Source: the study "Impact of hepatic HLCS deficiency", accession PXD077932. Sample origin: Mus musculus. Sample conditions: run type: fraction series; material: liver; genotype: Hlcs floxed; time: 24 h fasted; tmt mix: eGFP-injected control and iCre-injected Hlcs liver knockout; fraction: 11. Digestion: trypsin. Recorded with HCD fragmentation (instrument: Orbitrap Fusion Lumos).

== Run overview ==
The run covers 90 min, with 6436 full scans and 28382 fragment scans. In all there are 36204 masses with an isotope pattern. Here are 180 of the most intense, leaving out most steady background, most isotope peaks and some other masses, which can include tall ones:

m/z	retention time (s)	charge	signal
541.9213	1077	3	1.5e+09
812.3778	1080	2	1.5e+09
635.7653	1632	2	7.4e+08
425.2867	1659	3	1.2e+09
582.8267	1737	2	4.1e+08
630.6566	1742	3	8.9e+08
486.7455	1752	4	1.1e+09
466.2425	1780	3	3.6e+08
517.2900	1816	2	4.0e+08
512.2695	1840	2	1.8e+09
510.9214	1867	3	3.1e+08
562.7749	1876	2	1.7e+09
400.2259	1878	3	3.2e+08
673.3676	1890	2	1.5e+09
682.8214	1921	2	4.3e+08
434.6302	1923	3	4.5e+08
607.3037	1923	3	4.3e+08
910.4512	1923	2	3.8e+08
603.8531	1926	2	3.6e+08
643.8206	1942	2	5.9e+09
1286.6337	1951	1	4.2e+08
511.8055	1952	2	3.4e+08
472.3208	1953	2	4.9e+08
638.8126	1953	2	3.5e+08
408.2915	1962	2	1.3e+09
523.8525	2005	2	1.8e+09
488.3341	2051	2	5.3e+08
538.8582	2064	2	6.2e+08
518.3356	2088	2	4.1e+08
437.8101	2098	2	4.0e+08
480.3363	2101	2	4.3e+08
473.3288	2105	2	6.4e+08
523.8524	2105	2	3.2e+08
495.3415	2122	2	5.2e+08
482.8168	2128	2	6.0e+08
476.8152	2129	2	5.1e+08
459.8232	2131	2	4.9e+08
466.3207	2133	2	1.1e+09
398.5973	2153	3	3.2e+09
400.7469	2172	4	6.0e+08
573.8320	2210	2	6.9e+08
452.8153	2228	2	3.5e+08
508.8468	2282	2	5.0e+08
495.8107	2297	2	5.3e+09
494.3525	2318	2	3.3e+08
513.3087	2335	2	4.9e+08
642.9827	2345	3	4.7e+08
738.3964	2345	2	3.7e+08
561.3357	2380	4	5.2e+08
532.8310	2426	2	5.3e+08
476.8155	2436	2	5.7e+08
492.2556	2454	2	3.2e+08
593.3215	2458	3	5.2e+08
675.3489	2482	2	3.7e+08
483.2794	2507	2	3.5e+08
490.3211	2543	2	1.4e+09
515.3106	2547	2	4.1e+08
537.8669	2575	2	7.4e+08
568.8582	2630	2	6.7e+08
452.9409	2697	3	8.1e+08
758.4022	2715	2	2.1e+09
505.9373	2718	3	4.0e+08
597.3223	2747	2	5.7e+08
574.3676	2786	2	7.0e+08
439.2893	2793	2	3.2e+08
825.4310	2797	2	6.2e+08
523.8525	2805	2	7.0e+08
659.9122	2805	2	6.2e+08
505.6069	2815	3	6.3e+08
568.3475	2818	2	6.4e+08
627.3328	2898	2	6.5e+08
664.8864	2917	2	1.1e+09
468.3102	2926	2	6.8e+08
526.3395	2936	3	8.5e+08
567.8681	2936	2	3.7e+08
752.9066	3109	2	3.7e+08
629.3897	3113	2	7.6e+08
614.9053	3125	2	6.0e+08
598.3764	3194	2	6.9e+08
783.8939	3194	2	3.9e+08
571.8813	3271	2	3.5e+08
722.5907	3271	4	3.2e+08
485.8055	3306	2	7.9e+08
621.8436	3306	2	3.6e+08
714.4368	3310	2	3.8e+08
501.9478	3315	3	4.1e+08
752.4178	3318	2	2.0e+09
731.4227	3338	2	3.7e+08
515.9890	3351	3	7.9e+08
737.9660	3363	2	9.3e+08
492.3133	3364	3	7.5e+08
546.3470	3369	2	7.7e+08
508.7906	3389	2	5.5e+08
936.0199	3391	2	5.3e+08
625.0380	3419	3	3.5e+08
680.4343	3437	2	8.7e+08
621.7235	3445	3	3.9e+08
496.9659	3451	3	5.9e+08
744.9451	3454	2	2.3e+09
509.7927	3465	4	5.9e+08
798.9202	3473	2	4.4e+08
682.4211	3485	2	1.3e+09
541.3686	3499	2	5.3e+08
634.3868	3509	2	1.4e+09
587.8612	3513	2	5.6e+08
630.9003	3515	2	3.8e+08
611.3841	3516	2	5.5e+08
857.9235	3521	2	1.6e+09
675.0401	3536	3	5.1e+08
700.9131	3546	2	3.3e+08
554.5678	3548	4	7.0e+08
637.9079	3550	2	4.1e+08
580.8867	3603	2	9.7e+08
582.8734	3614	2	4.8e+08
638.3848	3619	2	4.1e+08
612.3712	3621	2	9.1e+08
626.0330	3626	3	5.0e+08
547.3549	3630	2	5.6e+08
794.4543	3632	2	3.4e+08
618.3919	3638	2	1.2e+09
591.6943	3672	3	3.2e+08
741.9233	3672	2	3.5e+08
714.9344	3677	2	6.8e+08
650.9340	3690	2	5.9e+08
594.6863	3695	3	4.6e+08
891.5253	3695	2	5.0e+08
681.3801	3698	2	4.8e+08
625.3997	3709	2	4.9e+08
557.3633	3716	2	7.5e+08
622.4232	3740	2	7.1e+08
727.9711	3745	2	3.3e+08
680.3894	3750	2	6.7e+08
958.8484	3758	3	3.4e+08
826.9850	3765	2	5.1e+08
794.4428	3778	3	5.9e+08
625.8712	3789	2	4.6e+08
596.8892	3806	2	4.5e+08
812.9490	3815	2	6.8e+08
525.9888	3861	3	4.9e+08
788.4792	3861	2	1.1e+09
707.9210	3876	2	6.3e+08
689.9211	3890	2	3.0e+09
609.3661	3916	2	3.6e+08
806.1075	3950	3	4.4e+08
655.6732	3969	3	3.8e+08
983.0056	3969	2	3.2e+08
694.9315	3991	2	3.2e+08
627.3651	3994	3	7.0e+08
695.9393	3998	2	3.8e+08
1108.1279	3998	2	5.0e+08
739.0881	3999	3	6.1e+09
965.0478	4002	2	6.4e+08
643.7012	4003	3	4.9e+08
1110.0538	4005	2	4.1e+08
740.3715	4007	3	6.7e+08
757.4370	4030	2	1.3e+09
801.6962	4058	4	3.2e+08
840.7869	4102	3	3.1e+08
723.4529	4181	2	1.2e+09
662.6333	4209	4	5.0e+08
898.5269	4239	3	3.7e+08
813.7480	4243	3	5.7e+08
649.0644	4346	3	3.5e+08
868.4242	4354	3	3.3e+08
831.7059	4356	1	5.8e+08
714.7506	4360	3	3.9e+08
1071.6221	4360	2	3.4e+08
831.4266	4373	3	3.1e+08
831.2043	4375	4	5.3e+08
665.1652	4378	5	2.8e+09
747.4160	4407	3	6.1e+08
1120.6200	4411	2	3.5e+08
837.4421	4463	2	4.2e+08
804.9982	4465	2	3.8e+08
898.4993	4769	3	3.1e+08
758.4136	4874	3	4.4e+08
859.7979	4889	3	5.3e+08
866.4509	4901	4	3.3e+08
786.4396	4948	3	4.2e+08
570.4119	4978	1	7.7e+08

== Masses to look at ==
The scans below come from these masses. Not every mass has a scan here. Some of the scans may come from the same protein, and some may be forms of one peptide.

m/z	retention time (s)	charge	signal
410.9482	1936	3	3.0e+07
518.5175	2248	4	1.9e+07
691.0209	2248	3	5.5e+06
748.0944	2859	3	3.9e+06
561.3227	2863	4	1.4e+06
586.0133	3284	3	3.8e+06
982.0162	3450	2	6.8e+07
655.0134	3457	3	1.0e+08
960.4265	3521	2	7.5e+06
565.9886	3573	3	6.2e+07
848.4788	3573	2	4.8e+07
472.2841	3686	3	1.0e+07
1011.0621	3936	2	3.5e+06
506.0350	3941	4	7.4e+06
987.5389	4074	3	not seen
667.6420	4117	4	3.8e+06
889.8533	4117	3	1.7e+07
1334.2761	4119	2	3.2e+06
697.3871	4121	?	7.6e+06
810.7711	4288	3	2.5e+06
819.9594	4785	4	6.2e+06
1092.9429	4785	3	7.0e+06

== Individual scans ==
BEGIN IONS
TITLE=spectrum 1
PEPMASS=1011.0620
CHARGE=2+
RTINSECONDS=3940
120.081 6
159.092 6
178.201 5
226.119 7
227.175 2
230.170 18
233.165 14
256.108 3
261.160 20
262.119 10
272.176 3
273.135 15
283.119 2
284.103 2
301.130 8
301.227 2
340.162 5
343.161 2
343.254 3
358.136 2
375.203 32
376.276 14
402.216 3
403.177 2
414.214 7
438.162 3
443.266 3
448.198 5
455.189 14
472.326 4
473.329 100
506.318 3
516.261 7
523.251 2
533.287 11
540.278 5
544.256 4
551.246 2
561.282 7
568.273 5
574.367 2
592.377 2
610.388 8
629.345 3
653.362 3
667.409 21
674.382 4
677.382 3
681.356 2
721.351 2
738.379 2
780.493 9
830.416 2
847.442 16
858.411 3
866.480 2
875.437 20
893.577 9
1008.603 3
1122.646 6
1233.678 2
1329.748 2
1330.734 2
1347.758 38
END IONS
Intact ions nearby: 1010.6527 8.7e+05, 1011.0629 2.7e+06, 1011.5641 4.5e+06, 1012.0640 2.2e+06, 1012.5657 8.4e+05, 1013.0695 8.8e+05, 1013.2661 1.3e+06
Peak assignments: immonium F 120.081, immonium W 159.092, internal PQ 226.119, internal LL 227.175, cleaved tag 230.170, a2 233.165, b2 261.160, internal FN 262.119, internal NW-CO 273.135, internal NW 301.130, internal PQN 340.162, internal NDL 343.161, internal QND 358.136, b3 375.203, y1 376.276, internal NWI 414.214, internal FNW 448.198, internal PQND 455.189, y2 473.329, a4 533.287, b4-NH3 544.256, b4 561.282, internal PQNDL 568.273, y3-H2O 592.377, y3 610.388, y4 667.409, y10^2 674.382, internal PQNDLL 681.356, y5 780.493, y6 893.577, y7 1008.603, y8 1122.646, y9-NH3 1233.678, y10-H2O 1329.748, y10-NH3 1330.734, y10 1347.758
What it could be:
#1 LFNWIPQNDLLGHPK[TMT6plex]	secure

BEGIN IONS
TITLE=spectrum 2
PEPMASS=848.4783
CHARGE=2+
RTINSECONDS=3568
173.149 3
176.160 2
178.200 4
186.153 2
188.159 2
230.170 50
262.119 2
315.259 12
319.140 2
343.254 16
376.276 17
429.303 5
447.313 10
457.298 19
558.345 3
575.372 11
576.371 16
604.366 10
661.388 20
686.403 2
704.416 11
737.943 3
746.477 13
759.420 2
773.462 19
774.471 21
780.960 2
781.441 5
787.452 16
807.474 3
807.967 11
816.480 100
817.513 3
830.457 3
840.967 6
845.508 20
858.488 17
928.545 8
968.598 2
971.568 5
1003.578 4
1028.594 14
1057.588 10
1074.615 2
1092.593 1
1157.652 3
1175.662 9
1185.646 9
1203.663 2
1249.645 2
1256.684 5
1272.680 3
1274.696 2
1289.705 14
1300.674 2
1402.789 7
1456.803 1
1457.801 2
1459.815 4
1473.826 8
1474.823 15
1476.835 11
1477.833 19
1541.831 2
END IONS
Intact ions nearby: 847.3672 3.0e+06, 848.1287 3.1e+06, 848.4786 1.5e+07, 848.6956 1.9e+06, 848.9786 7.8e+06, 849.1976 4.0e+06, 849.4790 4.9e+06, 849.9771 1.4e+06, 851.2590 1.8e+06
Peak assignments: cleaved tag 230.170, a1 315.259, internal NFG 319.140, b1 343.254, y1 376.276, a2 429.303, y2 447.313, b2 457.298, y3-NH3 558.345, y3 575.372, a3 576.371, b3 604.366, b4 661.388, y4-H2O 686.403, y4 704.416, a5 746.477, b5 774.471, y5-CH4SO 787.452, p-CH4SO^2 816.480, a6 817.513, b6 845.508, y6-CH4SO 858.488, b7-CH4SO 928.545, y7-CH4SO 971.568, y8-CH4SO 1028.594, b8-CH4SO 1057.588, y8 1092.593, y9-CH4SO 1175.662, b9-CH4SO 1185.646, b9 1249.645, b10-CH4SO 1256.684, y10-CH4SO 1289.705
What it could be:
#1 [TMT6plex]-LNFGLAM[Oxidation]EQAK[TMT6plex]	secure

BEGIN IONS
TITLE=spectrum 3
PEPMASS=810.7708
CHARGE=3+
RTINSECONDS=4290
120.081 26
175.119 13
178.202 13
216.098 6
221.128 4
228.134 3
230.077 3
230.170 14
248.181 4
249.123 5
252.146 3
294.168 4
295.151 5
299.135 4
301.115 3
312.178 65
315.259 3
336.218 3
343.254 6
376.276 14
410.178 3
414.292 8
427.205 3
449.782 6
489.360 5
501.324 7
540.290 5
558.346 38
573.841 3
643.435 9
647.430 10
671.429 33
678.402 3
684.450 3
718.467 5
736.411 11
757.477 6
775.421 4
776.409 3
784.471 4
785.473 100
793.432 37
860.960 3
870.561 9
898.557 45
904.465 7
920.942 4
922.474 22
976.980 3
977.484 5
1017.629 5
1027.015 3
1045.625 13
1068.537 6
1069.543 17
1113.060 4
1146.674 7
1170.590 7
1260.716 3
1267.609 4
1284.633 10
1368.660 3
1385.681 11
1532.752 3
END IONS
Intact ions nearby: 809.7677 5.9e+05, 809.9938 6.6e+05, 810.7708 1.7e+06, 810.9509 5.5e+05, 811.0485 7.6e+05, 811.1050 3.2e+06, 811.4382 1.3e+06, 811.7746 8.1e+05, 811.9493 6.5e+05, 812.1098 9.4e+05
Peak assignments: immonium F 120.081, y1 175.119, internal TN 216.098, internal FT-CO 221.128, internal IN 228.134, cleaved tag 230.170, internal FT 249.123, y2-H2O 294.168, y2-NH3 295.151, y2 312.178, a1 315.259, b1 343.254, y3-NH3 410.178, b2 414.292, y3 427.205, b3 501.324, y4 540.290, b4 558.346, a5 643.435, b5 671.429, y6 736.411, a6 757.477, y7-H2O 775.421, y7-NH3 776.409, b6 785.473, y7 793.432, a7 870.561, b7 898.557, y8-H2O 904.465, y8 922.474, a8 1017.629, b8 1045.625, y9 1069.543, b9 1146.674, y10 1170.590, b10 1260.716, y11-NH3 1267.609, y11 1284.633, y12-NH3 1368.660, y12 1385.681, y13 1532.752
What it could be:
#1 [TMT6plex]-LASGINLFTNTFEGPVLDHR	secure

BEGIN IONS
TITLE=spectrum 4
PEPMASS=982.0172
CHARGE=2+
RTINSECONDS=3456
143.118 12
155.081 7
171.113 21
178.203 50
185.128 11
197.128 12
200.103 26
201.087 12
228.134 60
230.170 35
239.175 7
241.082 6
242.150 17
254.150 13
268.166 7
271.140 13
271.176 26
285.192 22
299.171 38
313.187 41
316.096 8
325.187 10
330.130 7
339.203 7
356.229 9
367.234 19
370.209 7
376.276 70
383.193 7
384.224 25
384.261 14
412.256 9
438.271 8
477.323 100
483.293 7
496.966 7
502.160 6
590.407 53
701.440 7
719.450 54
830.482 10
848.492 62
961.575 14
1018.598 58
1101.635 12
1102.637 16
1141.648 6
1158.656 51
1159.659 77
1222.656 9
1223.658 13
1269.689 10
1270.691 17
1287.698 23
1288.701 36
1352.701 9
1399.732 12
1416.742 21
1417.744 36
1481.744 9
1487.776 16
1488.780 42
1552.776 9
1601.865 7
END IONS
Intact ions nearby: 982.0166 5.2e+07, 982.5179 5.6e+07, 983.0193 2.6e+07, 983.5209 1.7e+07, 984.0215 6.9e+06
Peak assignments: a2 143.118, b2 171.113, internal AL 185.128, internal AGA 200.103, internal AE 201.087, b3 228.134, cleaved tag 230.170, internal GAL 242.150, a4 271.176, b4 299.171, internal AGAL 313.187, internal AEE 330.130, y1 376.276, a5 384.261, b5 412.256, y2 477.323, b6 483.293, y3 590.407, y4-H2O 701.440, y4 719.450, y5-H2O 830.482, y5 848.492, y6 961.575, y7 1018.598, y8-CH4SO 1101.635, y8-CH4SO iso1 1102.637, y9-CH4SO 1158.656, y9 1222.656, y9 iso1 1223.658, y10-CH4SO 1287.698, y10-CH4SO iso1 1288.701, y11-CH4SO 1416.742, y12-CH4SO 1487.776
What it could be:
#1 VAGALAEEGM[Oxidation]GLEEITK[TMT6plex]	secure

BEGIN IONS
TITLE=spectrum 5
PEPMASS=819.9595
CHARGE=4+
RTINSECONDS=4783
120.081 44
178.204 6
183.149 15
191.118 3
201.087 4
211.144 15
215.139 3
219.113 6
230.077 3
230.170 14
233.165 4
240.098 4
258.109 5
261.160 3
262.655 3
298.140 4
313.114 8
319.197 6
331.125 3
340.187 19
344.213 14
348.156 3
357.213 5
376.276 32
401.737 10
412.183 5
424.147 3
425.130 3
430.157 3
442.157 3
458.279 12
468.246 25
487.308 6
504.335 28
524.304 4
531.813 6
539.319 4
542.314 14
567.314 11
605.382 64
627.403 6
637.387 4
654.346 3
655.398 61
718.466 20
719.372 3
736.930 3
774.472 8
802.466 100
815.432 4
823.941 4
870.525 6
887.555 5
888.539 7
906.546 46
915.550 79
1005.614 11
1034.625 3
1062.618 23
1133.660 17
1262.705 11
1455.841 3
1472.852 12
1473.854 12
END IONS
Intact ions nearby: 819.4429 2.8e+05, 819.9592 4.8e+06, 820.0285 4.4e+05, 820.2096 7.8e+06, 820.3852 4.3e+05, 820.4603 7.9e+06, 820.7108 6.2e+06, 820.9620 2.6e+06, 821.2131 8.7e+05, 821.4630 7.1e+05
Peak assignments: immonium F 120.081, internal IP-CO 183.149, internal FA-CO 191.118, internal AE 201.087, internal IP 211.144, internal TL 215.139, internal FA 219.113, internal ND 230.077, cleaved tag 230.170, internal LF-CO 233.165, internal EQ-H2O 240.098, internal EQ 258.109, internal LF 261.160, internal NDT-H2O 313.114, internal NDT 331.125, internal PLE 340.187, b1 344.213, internal FAE 348.156, y1 376.276, internal AEND 430.157, internal PLEQ 468.246, y2-NH3 487.308, y2 504.335, b3-H2O 524.304, b3 542.314, internal PLEQV 567.314, y3 605.382, a4 627.403, b4-H2O 637.387, internal PLEQVS 654.346, b4 655.398, y4 718.466, y11^2 736.930, a5 774.472, b5 802.466, a6 887.555, y6-H2O 888.539, y6 906.546, b6 915.550, y7 1005.614, a7 1034.625, b7 1062.618, b8 1133.660, b9 1262.705, y11 1472.852, y11 iso1 1473.854
What it could be:
#1 [TMT6plex]-NPTLFIFAENDTVIPLEQVSTLTQK[TMT6plex]	secure

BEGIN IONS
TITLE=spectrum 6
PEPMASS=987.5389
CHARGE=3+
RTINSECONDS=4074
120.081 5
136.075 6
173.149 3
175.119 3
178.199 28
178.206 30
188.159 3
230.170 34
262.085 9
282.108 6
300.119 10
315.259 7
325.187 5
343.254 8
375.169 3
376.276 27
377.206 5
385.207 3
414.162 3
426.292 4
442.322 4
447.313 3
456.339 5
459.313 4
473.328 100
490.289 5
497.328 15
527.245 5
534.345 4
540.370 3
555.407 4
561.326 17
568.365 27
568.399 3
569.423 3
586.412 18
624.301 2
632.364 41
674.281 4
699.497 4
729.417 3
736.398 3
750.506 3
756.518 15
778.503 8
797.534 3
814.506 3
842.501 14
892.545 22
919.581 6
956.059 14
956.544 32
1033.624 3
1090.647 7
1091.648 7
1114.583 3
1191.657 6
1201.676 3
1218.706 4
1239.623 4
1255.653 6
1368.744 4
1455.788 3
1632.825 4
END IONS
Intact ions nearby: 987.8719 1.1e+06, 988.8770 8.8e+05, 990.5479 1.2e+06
Peak assignments: immonium Y 136.075, cleaved tag 230.170, internal NM[Oxidation] 262.085, internal PSD-H2O 282.108, internal PSD 300.119, internal PIN 325.187, internal INM[Oxidation] 375.169, y1 376.276, b1 377.206, internal NPSD 414.162, b2-CH4SO 426.292, y2 473.328, b2 490.289, b3-CH4SO 497.328, internal PSDIN 527.245, b3 561.326, b4-CH4SO 568.365, y3-H2O 568.399, y3 586.412, internal PINPSD 624.301, b4 632.364, internal PSDINM[Oxidation] 674.281, y4 699.497, b5 729.417, y5 756.518, b6-CH4SO 778.503, a6 814.506, b6 842.501, b7-CH4SO 892.545, y6 919.581, b7 956.544, y7 1033.624, y8 1090.647, y8 iso1 1091.648, b10-CH4SO 1191.657, y9-NH3 1201.676, y9 1218.706, b10 1255.653, b11 1368.744
What it could be:
#1 [TMT6plex]-M[Oxidation]LAAPINPSDINM[Oxidation]IQGNYGLLPK[TMT6plex]	secure

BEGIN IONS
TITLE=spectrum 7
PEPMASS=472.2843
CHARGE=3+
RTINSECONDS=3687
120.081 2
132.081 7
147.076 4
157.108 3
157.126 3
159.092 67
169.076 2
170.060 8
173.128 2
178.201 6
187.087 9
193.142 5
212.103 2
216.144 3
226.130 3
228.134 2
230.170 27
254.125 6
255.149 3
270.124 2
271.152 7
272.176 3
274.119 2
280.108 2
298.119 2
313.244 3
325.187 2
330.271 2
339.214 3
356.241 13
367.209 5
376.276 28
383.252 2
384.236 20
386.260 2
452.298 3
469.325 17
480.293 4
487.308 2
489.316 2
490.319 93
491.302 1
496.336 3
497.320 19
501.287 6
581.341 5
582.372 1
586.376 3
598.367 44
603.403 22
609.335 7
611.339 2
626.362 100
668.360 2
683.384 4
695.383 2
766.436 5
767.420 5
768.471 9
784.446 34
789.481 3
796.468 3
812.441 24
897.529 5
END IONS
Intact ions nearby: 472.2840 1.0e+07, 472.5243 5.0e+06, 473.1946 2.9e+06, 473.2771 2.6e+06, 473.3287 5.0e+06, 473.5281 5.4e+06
Peak assignments: immonium W 159.092, internal NL 228.134, cleaved tag 230.170, b2-NH3 254.125, b2 271.152, a3 356.241, b3-NH3 367.209, y1 376.276, b3 384.236, a4 469.325, b4-NH3 480.293, y2 490.319, b4 497.320, y3-NH3 586.376, a5 598.367, y3 603.403, b5-NH3 609.335, b5 626.362, a6 784.446, y4 789.481, b6 812.441
What it could be:
#1 RNLIEWLNK[TMT6plex]	secure

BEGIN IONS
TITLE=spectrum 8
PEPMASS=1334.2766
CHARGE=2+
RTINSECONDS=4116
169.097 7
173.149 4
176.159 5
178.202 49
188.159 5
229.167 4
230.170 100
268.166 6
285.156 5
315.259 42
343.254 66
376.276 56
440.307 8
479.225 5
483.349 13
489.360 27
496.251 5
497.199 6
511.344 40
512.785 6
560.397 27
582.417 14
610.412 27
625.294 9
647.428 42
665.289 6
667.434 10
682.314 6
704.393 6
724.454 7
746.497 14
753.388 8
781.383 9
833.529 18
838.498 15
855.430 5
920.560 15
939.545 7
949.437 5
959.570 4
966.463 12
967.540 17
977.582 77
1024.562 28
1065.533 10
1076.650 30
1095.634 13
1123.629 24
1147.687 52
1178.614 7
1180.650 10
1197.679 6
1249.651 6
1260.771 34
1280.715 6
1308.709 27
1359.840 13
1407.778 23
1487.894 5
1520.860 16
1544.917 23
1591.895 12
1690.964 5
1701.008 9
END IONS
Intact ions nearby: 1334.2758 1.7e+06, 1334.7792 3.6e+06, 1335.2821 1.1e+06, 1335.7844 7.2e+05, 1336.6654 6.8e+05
Peak assignments: internal PA 169.097, cleaved tag 230.170, internal PAV 268.166, internal VGQ 285.156, a1 315.259, b1 343.254, y1 376.276, b2 440.307, a3 483.349, y2 489.360, internal PAVGGN 496.251, b3 511.344, y3 560.397, a4 582.417, b4 610.412, y4 647.428, b5 667.434, b6 724.454, y5 746.497, y6 833.529, b7 838.498, y7 920.560, a8 939.545, y8-H2O 959.570, b8 967.540, y8 977.582, b9 1024.562, y9 1076.650, a10 1095.634, b10 1123.629, y10 1147.687, b11 1180.650, y11 1260.771, a12 1280.715, b12 1308.709, y12 1359.840, b13 1407.778, y13 1487.894, b14 1520.860, y14 1544.917, b15 1591.895, b16 1690.964, y16 1701.008
What it could be:
#1 [TMT6plex]-LPAVGGNEGVGQVIAVGSSVSALK[TMT6plex]	secure

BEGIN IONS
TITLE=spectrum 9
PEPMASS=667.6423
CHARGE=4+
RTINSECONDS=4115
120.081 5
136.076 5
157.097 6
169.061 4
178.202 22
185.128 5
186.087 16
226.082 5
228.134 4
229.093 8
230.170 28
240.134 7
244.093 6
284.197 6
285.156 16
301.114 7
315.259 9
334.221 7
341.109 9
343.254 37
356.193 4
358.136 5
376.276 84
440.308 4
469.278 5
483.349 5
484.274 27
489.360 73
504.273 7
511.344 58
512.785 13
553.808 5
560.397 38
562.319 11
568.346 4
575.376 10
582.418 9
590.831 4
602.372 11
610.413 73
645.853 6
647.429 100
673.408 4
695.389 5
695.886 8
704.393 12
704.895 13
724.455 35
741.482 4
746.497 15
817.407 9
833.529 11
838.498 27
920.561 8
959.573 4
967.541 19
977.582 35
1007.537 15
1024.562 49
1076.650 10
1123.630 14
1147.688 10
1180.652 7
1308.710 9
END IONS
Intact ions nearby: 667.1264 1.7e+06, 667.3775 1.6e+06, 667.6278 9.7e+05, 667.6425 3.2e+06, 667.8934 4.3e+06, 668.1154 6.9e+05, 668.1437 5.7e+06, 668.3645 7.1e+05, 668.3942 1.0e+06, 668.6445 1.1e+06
Same neutral mass as scan 8, in a different charge state and at about the same time. The peaks in common include that scan's y3, y4, y5, y6, y7, y8, y9 and y10.
Peak assignments: internal VG 157.097, internal IA 185.128, internal GQ 186.087, internal NE-H2O 226.082, internal QV 228.134, internal GGN 229.093, cleaved tag 230.170, internal NE 244.093, internal VIA 284.197, internal VGQ 285.156, internal GNE 301.114, a1 315.259, b1 343.254, internal GGNE 358.136, y1 376.276, b2 440.308, a3 483.349, y2 489.360, b3 511.344, y3 560.397, a4 582.418, b4 610.413, y4 647.429, b6 724.455, y5 746.497, y6 833.529, b7 838.498, y7 920.561, y8-H2O 959.573, b8 967.541, y8 977.582, b9-NH3 1007.537, b9 1024.562, y9 1076.650, b10 1123.630, y10 1147.688, b11 1180.652, b12 1308.710
What it could be:
#1 [TMT6plex]-LPAVGGNEGVGQVIAVGSSVSALK[TMT6plex]	secure

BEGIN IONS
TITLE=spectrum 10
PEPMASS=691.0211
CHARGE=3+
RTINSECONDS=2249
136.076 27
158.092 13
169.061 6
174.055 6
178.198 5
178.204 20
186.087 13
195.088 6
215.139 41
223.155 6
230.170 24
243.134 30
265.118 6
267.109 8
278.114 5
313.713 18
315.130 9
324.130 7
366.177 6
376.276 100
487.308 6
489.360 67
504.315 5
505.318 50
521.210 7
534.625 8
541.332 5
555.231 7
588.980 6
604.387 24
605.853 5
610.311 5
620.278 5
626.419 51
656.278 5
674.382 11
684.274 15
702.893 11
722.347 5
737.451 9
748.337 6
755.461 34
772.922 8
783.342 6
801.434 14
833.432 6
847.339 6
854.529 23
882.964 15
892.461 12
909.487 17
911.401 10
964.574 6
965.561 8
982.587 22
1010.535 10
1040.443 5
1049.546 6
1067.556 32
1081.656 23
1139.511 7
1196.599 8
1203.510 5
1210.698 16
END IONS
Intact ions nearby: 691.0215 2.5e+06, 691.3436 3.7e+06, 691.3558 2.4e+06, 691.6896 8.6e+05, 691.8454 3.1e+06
Peak assignments: immonium Y 136.076, internal GH 195.088, a2 215.139, cleaved tag 230.170, b2 243.134, internal HE 267.109, internal YGG 278.114, y3^2 313.713, internal GHE 324.130, internal HEV 366.177, y1 376.276, y2 489.360, y7^2 541.332, y8^2 605.853, y14^3 610.311, y3 626.419, y9^2 674.382, y10^2 702.893, y4-H2O 737.451, y4 755.461, b14-NH3^2 783.342, y13-CH4SO^2 801.434, y13^2 833.432, y5 854.529, y6-H2O 964.574, y6-NH3 965.561, y6 982.587, y7 1081.656, y8 1210.698
What it could be:
#1 LEYGGM[Oxidation]GHEVQVEHIK[TMT6plex]	secure

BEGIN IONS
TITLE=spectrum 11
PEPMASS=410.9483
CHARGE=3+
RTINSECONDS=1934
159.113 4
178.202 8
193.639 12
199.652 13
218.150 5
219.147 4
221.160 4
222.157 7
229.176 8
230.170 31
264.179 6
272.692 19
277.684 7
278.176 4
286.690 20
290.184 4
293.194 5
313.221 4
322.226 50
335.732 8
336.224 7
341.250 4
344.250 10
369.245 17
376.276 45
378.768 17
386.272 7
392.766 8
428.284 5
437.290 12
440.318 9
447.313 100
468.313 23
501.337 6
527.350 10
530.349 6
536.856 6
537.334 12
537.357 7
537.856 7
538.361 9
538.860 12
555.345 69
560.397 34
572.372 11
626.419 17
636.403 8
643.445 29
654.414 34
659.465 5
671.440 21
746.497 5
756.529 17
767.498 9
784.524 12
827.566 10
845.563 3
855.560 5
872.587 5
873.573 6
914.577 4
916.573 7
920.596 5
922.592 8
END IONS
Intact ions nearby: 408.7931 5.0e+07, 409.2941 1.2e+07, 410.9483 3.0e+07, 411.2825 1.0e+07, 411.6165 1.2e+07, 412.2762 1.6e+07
Peak assignments: b1^2 193.639, cleaved tag 230.170, b3-H2O^2 277.684, b3-NH3^2 278.176, b3^2 286.690, b4^2 336.224, y1 376.276, b1 386.272, b5^2 392.766, b6^2 428.284, y2 447.313, b2-NH3 468.313, b3-NH3 555.345, y3 560.397, b3 572.372, a4 643.445, b4-NH3 654.414, y4 659.465, b4 671.440, y5 746.497, a5 756.529, b5-NH3 767.498, b5 784.524, a6 827.566, y6 845.563, b6 855.560
What it could be:
#1 [TMT6plex]-RVSVIAK[TMT6plex]	secure

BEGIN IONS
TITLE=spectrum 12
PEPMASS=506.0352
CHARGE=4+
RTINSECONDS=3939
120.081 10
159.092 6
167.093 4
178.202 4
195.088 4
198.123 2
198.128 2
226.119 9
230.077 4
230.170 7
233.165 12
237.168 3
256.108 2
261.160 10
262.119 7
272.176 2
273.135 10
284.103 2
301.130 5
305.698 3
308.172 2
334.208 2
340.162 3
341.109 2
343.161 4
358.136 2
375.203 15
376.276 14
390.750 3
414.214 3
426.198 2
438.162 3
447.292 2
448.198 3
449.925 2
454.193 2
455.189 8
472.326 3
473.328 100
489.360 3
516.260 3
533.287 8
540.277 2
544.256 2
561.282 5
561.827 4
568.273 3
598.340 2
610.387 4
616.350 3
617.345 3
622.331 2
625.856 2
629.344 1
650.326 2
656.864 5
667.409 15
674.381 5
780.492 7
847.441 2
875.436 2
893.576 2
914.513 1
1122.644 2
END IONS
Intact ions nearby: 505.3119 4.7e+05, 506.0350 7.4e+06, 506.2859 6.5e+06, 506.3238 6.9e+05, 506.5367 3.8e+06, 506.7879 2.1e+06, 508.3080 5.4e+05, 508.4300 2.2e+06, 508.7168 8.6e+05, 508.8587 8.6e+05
Same neutral mass as scan 1, in a different charge state and at about the same time. Recurring here: that scan's y1, y2, y3, y4, y5, y6, y8 and y10^2.
Peak assignments: immonium F 120.081, immonium W 159.092, internal GH-CO 167.093, internal GH 195.088, internal PQ-CO 198.123, internal PQ 226.119, internal ND 230.077, cleaved tag 230.170, a2 233.165, y2^2 237.168, b2 261.160, internal FN 262.119, internal NW-CO 273.135, internal NW 301.130, y3^2 305.698, internal LGH 308.172, y4^2 334.208, internal PQN 340.162, internal NDL 343.161, internal QND 358.136, b3 375.203, y1 376.276, y5^2 390.750, internal NWI 414.214, y6^2 447.292, internal FNW 448.198, y10^3 449.925, internal PQND 455.189, y2 473.328, a4 533.287, b4-NH3 544.256, b4 561.282, y8^2 561.827, internal PQNDL 568.273, y3 610.387, y9-NH3^2 617.345, y9^2 625.856, y4 667.409, y10^2 674.381, y5 780.492, y6 893.576, y8 1122.644
What it could be:
#1 LFNWIPQNDLLGHPK[TMT6plex]	secure

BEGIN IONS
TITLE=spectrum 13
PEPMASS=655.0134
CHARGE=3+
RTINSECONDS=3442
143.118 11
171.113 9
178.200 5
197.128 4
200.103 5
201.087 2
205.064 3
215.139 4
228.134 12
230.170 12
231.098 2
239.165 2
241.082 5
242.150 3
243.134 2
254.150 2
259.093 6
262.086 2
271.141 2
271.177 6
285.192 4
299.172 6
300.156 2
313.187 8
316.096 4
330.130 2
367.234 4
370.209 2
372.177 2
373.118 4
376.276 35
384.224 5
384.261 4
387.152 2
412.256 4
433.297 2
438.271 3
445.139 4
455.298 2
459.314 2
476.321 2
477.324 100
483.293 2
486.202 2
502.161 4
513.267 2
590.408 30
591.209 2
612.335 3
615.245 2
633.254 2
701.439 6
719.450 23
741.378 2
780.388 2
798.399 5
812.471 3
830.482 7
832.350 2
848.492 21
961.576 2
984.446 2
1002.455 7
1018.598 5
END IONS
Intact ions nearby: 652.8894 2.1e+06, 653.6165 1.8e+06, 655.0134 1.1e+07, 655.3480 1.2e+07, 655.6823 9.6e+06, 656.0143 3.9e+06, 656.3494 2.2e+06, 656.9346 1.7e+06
The same neutral mass as scan 4, at another charge and at about the same time. Recurring here: scan 4's b6, y1, y2, y3, y4, y5, y6 and y7.
Peak assignments: a2 143.118, b2 171.113, internal IT-H2O 197.128, internal AGA 200.103, internal AE 201.087, internal GM[Oxidation] 205.064, internal IT 215.139, b3 228.134, cleaved tag 230.170, internal EE-CO 231.098, y2^2 239.165, internal EE-H2O 241.082, internal GAL 242.150, internal LE 243.134, internal EE 259.093, internal GM[Oxidation]G 262.086, a4 271.177, b4 299.172, internal GLE 300.156, internal AGAL 313.187, internal AEE 330.130, internal LEE 372.177, y1 376.276, a5 384.261, internal AEEG 387.152, b5 412.256, a6 455.298, y2-H2O 459.314, y2 477.324, b6 483.293, y3 590.408, b7 612.335, y4-H2O 701.439, y4 719.450, b8 741.378, b9-H2O 780.388, b9 798.399, y5-H2O 830.482, y5 848.492, y6 961.576, b11-H2O 984.446, b11 1002.455, y7 1018.598
What it could be:
#1 VAGALAEEGM[Oxidation]GLEEITK[TMT6plex]	secure

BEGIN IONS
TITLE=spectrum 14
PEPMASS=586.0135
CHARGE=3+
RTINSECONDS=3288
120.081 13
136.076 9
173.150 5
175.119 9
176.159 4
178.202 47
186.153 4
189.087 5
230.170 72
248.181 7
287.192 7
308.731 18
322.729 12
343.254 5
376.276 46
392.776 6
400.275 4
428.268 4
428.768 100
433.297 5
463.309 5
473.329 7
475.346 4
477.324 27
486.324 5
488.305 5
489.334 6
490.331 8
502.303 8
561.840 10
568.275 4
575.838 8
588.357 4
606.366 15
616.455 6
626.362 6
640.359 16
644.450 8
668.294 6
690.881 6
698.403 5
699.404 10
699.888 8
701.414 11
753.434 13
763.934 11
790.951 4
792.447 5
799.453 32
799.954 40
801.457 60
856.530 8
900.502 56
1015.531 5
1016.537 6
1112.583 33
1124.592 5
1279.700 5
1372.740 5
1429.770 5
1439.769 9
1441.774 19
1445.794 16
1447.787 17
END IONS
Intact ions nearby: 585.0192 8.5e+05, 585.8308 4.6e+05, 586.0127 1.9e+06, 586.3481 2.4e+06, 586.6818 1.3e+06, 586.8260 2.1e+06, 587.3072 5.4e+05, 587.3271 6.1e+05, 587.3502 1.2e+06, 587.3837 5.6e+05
Peak assignments: immonium F 120.081, cleaved tag 230.170, b1 287.192, b2^2 322.729, y1 376.276, b4^2 428.768, y2 477.324, b5^2 502.303, b6^2 575.838, y3-H2O 588.357, y3 606.366, a2 616.455, b7^2 640.359, b2 644.450, b8^2 690.881, y4 753.434, b4 856.530, y5 900.502, y6 1015.531, y6 iso1 1016.537, y7 1112.583, b7 1279.700
What it could be:
#1 [TMT6plex]-GK[TMT6plex]PDFFETK[TMT6plex]	secure

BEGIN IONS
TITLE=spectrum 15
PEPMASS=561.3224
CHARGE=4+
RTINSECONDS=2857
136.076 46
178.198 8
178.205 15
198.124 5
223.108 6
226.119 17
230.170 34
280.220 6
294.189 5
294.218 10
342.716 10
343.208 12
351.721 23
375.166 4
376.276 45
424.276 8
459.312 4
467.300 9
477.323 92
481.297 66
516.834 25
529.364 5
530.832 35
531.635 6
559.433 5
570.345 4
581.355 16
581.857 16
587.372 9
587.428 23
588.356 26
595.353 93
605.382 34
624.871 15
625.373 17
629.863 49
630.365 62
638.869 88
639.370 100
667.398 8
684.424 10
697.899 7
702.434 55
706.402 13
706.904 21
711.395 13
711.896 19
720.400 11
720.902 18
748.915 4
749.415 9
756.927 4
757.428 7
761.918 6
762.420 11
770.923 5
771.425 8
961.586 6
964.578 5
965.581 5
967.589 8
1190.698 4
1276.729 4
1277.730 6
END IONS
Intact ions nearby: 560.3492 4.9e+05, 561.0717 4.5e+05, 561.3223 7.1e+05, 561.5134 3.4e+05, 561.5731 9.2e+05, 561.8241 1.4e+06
Peak assignments: immonium Y 136.076, internal PQ-CO 198.124, internal PQ 226.119, cleaved tag 230.170, y3-H2O^2 294.189, b1^2 294.218, y4-H2O^2 342.716, y4-NH3^2 343.208, y4^2 351.721, internal PYN 375.166, y1 376.276, b3^2 424.276, y2-H2O 459.312, y2 477.323, b4^2 481.297, b5^2 530.832, a1 559.433, y3-H2O 587.372, b1 587.428, y3-NH3 588.356, b6^2 595.353, y3 605.382, b7-H2O^2 629.863, b7-H2O^2 iso1 630.365, b7^2 638.869, b7^2 iso1 639.370, y4-H2O 684.424, y4 702.434, b8-H2O^2 711.395, b8-H2O^2 iso1 711.896, b8^2 720.400, b8^2 iso1 720.902, b9-H2O^2 761.918, b9^2 770.923, b9^2 iso1 771.425, b4 961.586, b7 1276.729, b7 iso1 1277.730
What it could be:
#1 [TMT6plex]-K[TMT6plex]PYNVESYTPQTK[TMT6plex]	secure

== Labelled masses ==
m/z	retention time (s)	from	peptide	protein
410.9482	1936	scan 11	[TMT6plex]-RVSVIAK[TMT6plex]	Tkfc
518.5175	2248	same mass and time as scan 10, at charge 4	LEYGGM[Oxidation]GHEVQVEHIK[TMT6plex]	Cmbl
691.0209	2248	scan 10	LEYGGM[Oxidation]GHEVQVEHIK[TMT6plex]	Cmbl
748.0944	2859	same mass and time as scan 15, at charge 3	[TMT6plex]-K[TMT6plex]PYNVESYTPQTK[TMT6plex]	C8b
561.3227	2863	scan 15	[TMT6plex]-K[TMT6plex]PYNVESYTPQTK[TMT6plex]	C8b
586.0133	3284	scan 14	[TMT6plex]-GK[TMT6plex]PDFFETK[TMT6plex]	C8b
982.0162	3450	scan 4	VAGALAEEGM[Oxidation]GLEEITK[TMT6plex]	Tkfc
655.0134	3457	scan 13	VAGALAEEGM[Oxidation]GLEEITK[TMT6plex]	Tkfc
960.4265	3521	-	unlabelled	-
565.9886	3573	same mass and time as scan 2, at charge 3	[TMT6plex]-LNFGLAM[Oxidation]EQAK[TMT6plex]	Tkfc
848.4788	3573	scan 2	[TMT6plex]-LNFGLAM[Oxidation]EQAK[TMT6plex]	Tkfc
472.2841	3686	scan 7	RNLIEWLNK[TMT6plex]	Cmbl
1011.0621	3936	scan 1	LFNWIPQNDLLGHPK[TMT6plex]	Ugt2a3
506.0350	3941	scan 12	LFNWIPQNDLLGHPK[TMT6plex]	Ugt2a3
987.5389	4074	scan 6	[TMT6plex]-M[Oxidation]LAAPINPSDINM[Oxidation]IQGNYGLLPK[TMT6plex]	Mecr
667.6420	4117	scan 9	[TMT6plex]-LPAVGGNEGVGQVIAVGSSVSALK[TMT6plex]	Mecr
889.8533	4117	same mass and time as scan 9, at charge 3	[TMT6plex]-LPAVGGNEGVGQVIAVGSSVSALK[TMT6plex]	Mecr
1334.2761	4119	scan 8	[TMT6plex]-LPAVGGNEGVGQVIAVGSSVSALK[TMT6plex]	Mecr
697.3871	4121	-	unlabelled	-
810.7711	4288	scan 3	[TMT6plex]-LASGINLFTNTFEGPVLDHR	C8b
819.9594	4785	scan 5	[TMT6plex]-NPTLFIFAENDTVIPLEQVSTLTQK[TMT6plex]	Cmbl
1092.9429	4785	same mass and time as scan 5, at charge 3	[TMT6plex]-NPTLFIFAENDTVIPLEQVSTLTQK[TMT6plex]	Cmbl

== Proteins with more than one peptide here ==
- Scans 2, 4, 11 and 13: 3 peptides of Triokinase/FMN cyclase (Tkfc, Q8VC30). These scans cover residues 116-126 and 163-186 of its 578 residues.
- Scans 3, 14 and 15: 3 peptides of Complement component C8 beta chain (C8b, Q8BH35). These scans cover residues 32-40, 174-193 and 211-223 of its 589 residues.
- Scans 5, 7 and 10: 3 peptides of Carboxymethylenebutenolidase homolog (Cmbl, Q8R1G2). These scans cover residues 16-31, 169-193 and 235-243 of its 245 residues.
- Scans 6, 8 and 9: 2 peptides of Enoyl-[acyl-carrier-protein] reductase, mitochondrial (Mecr, Q9DCS3). These scans cover residues 77-123 of its 373 residues.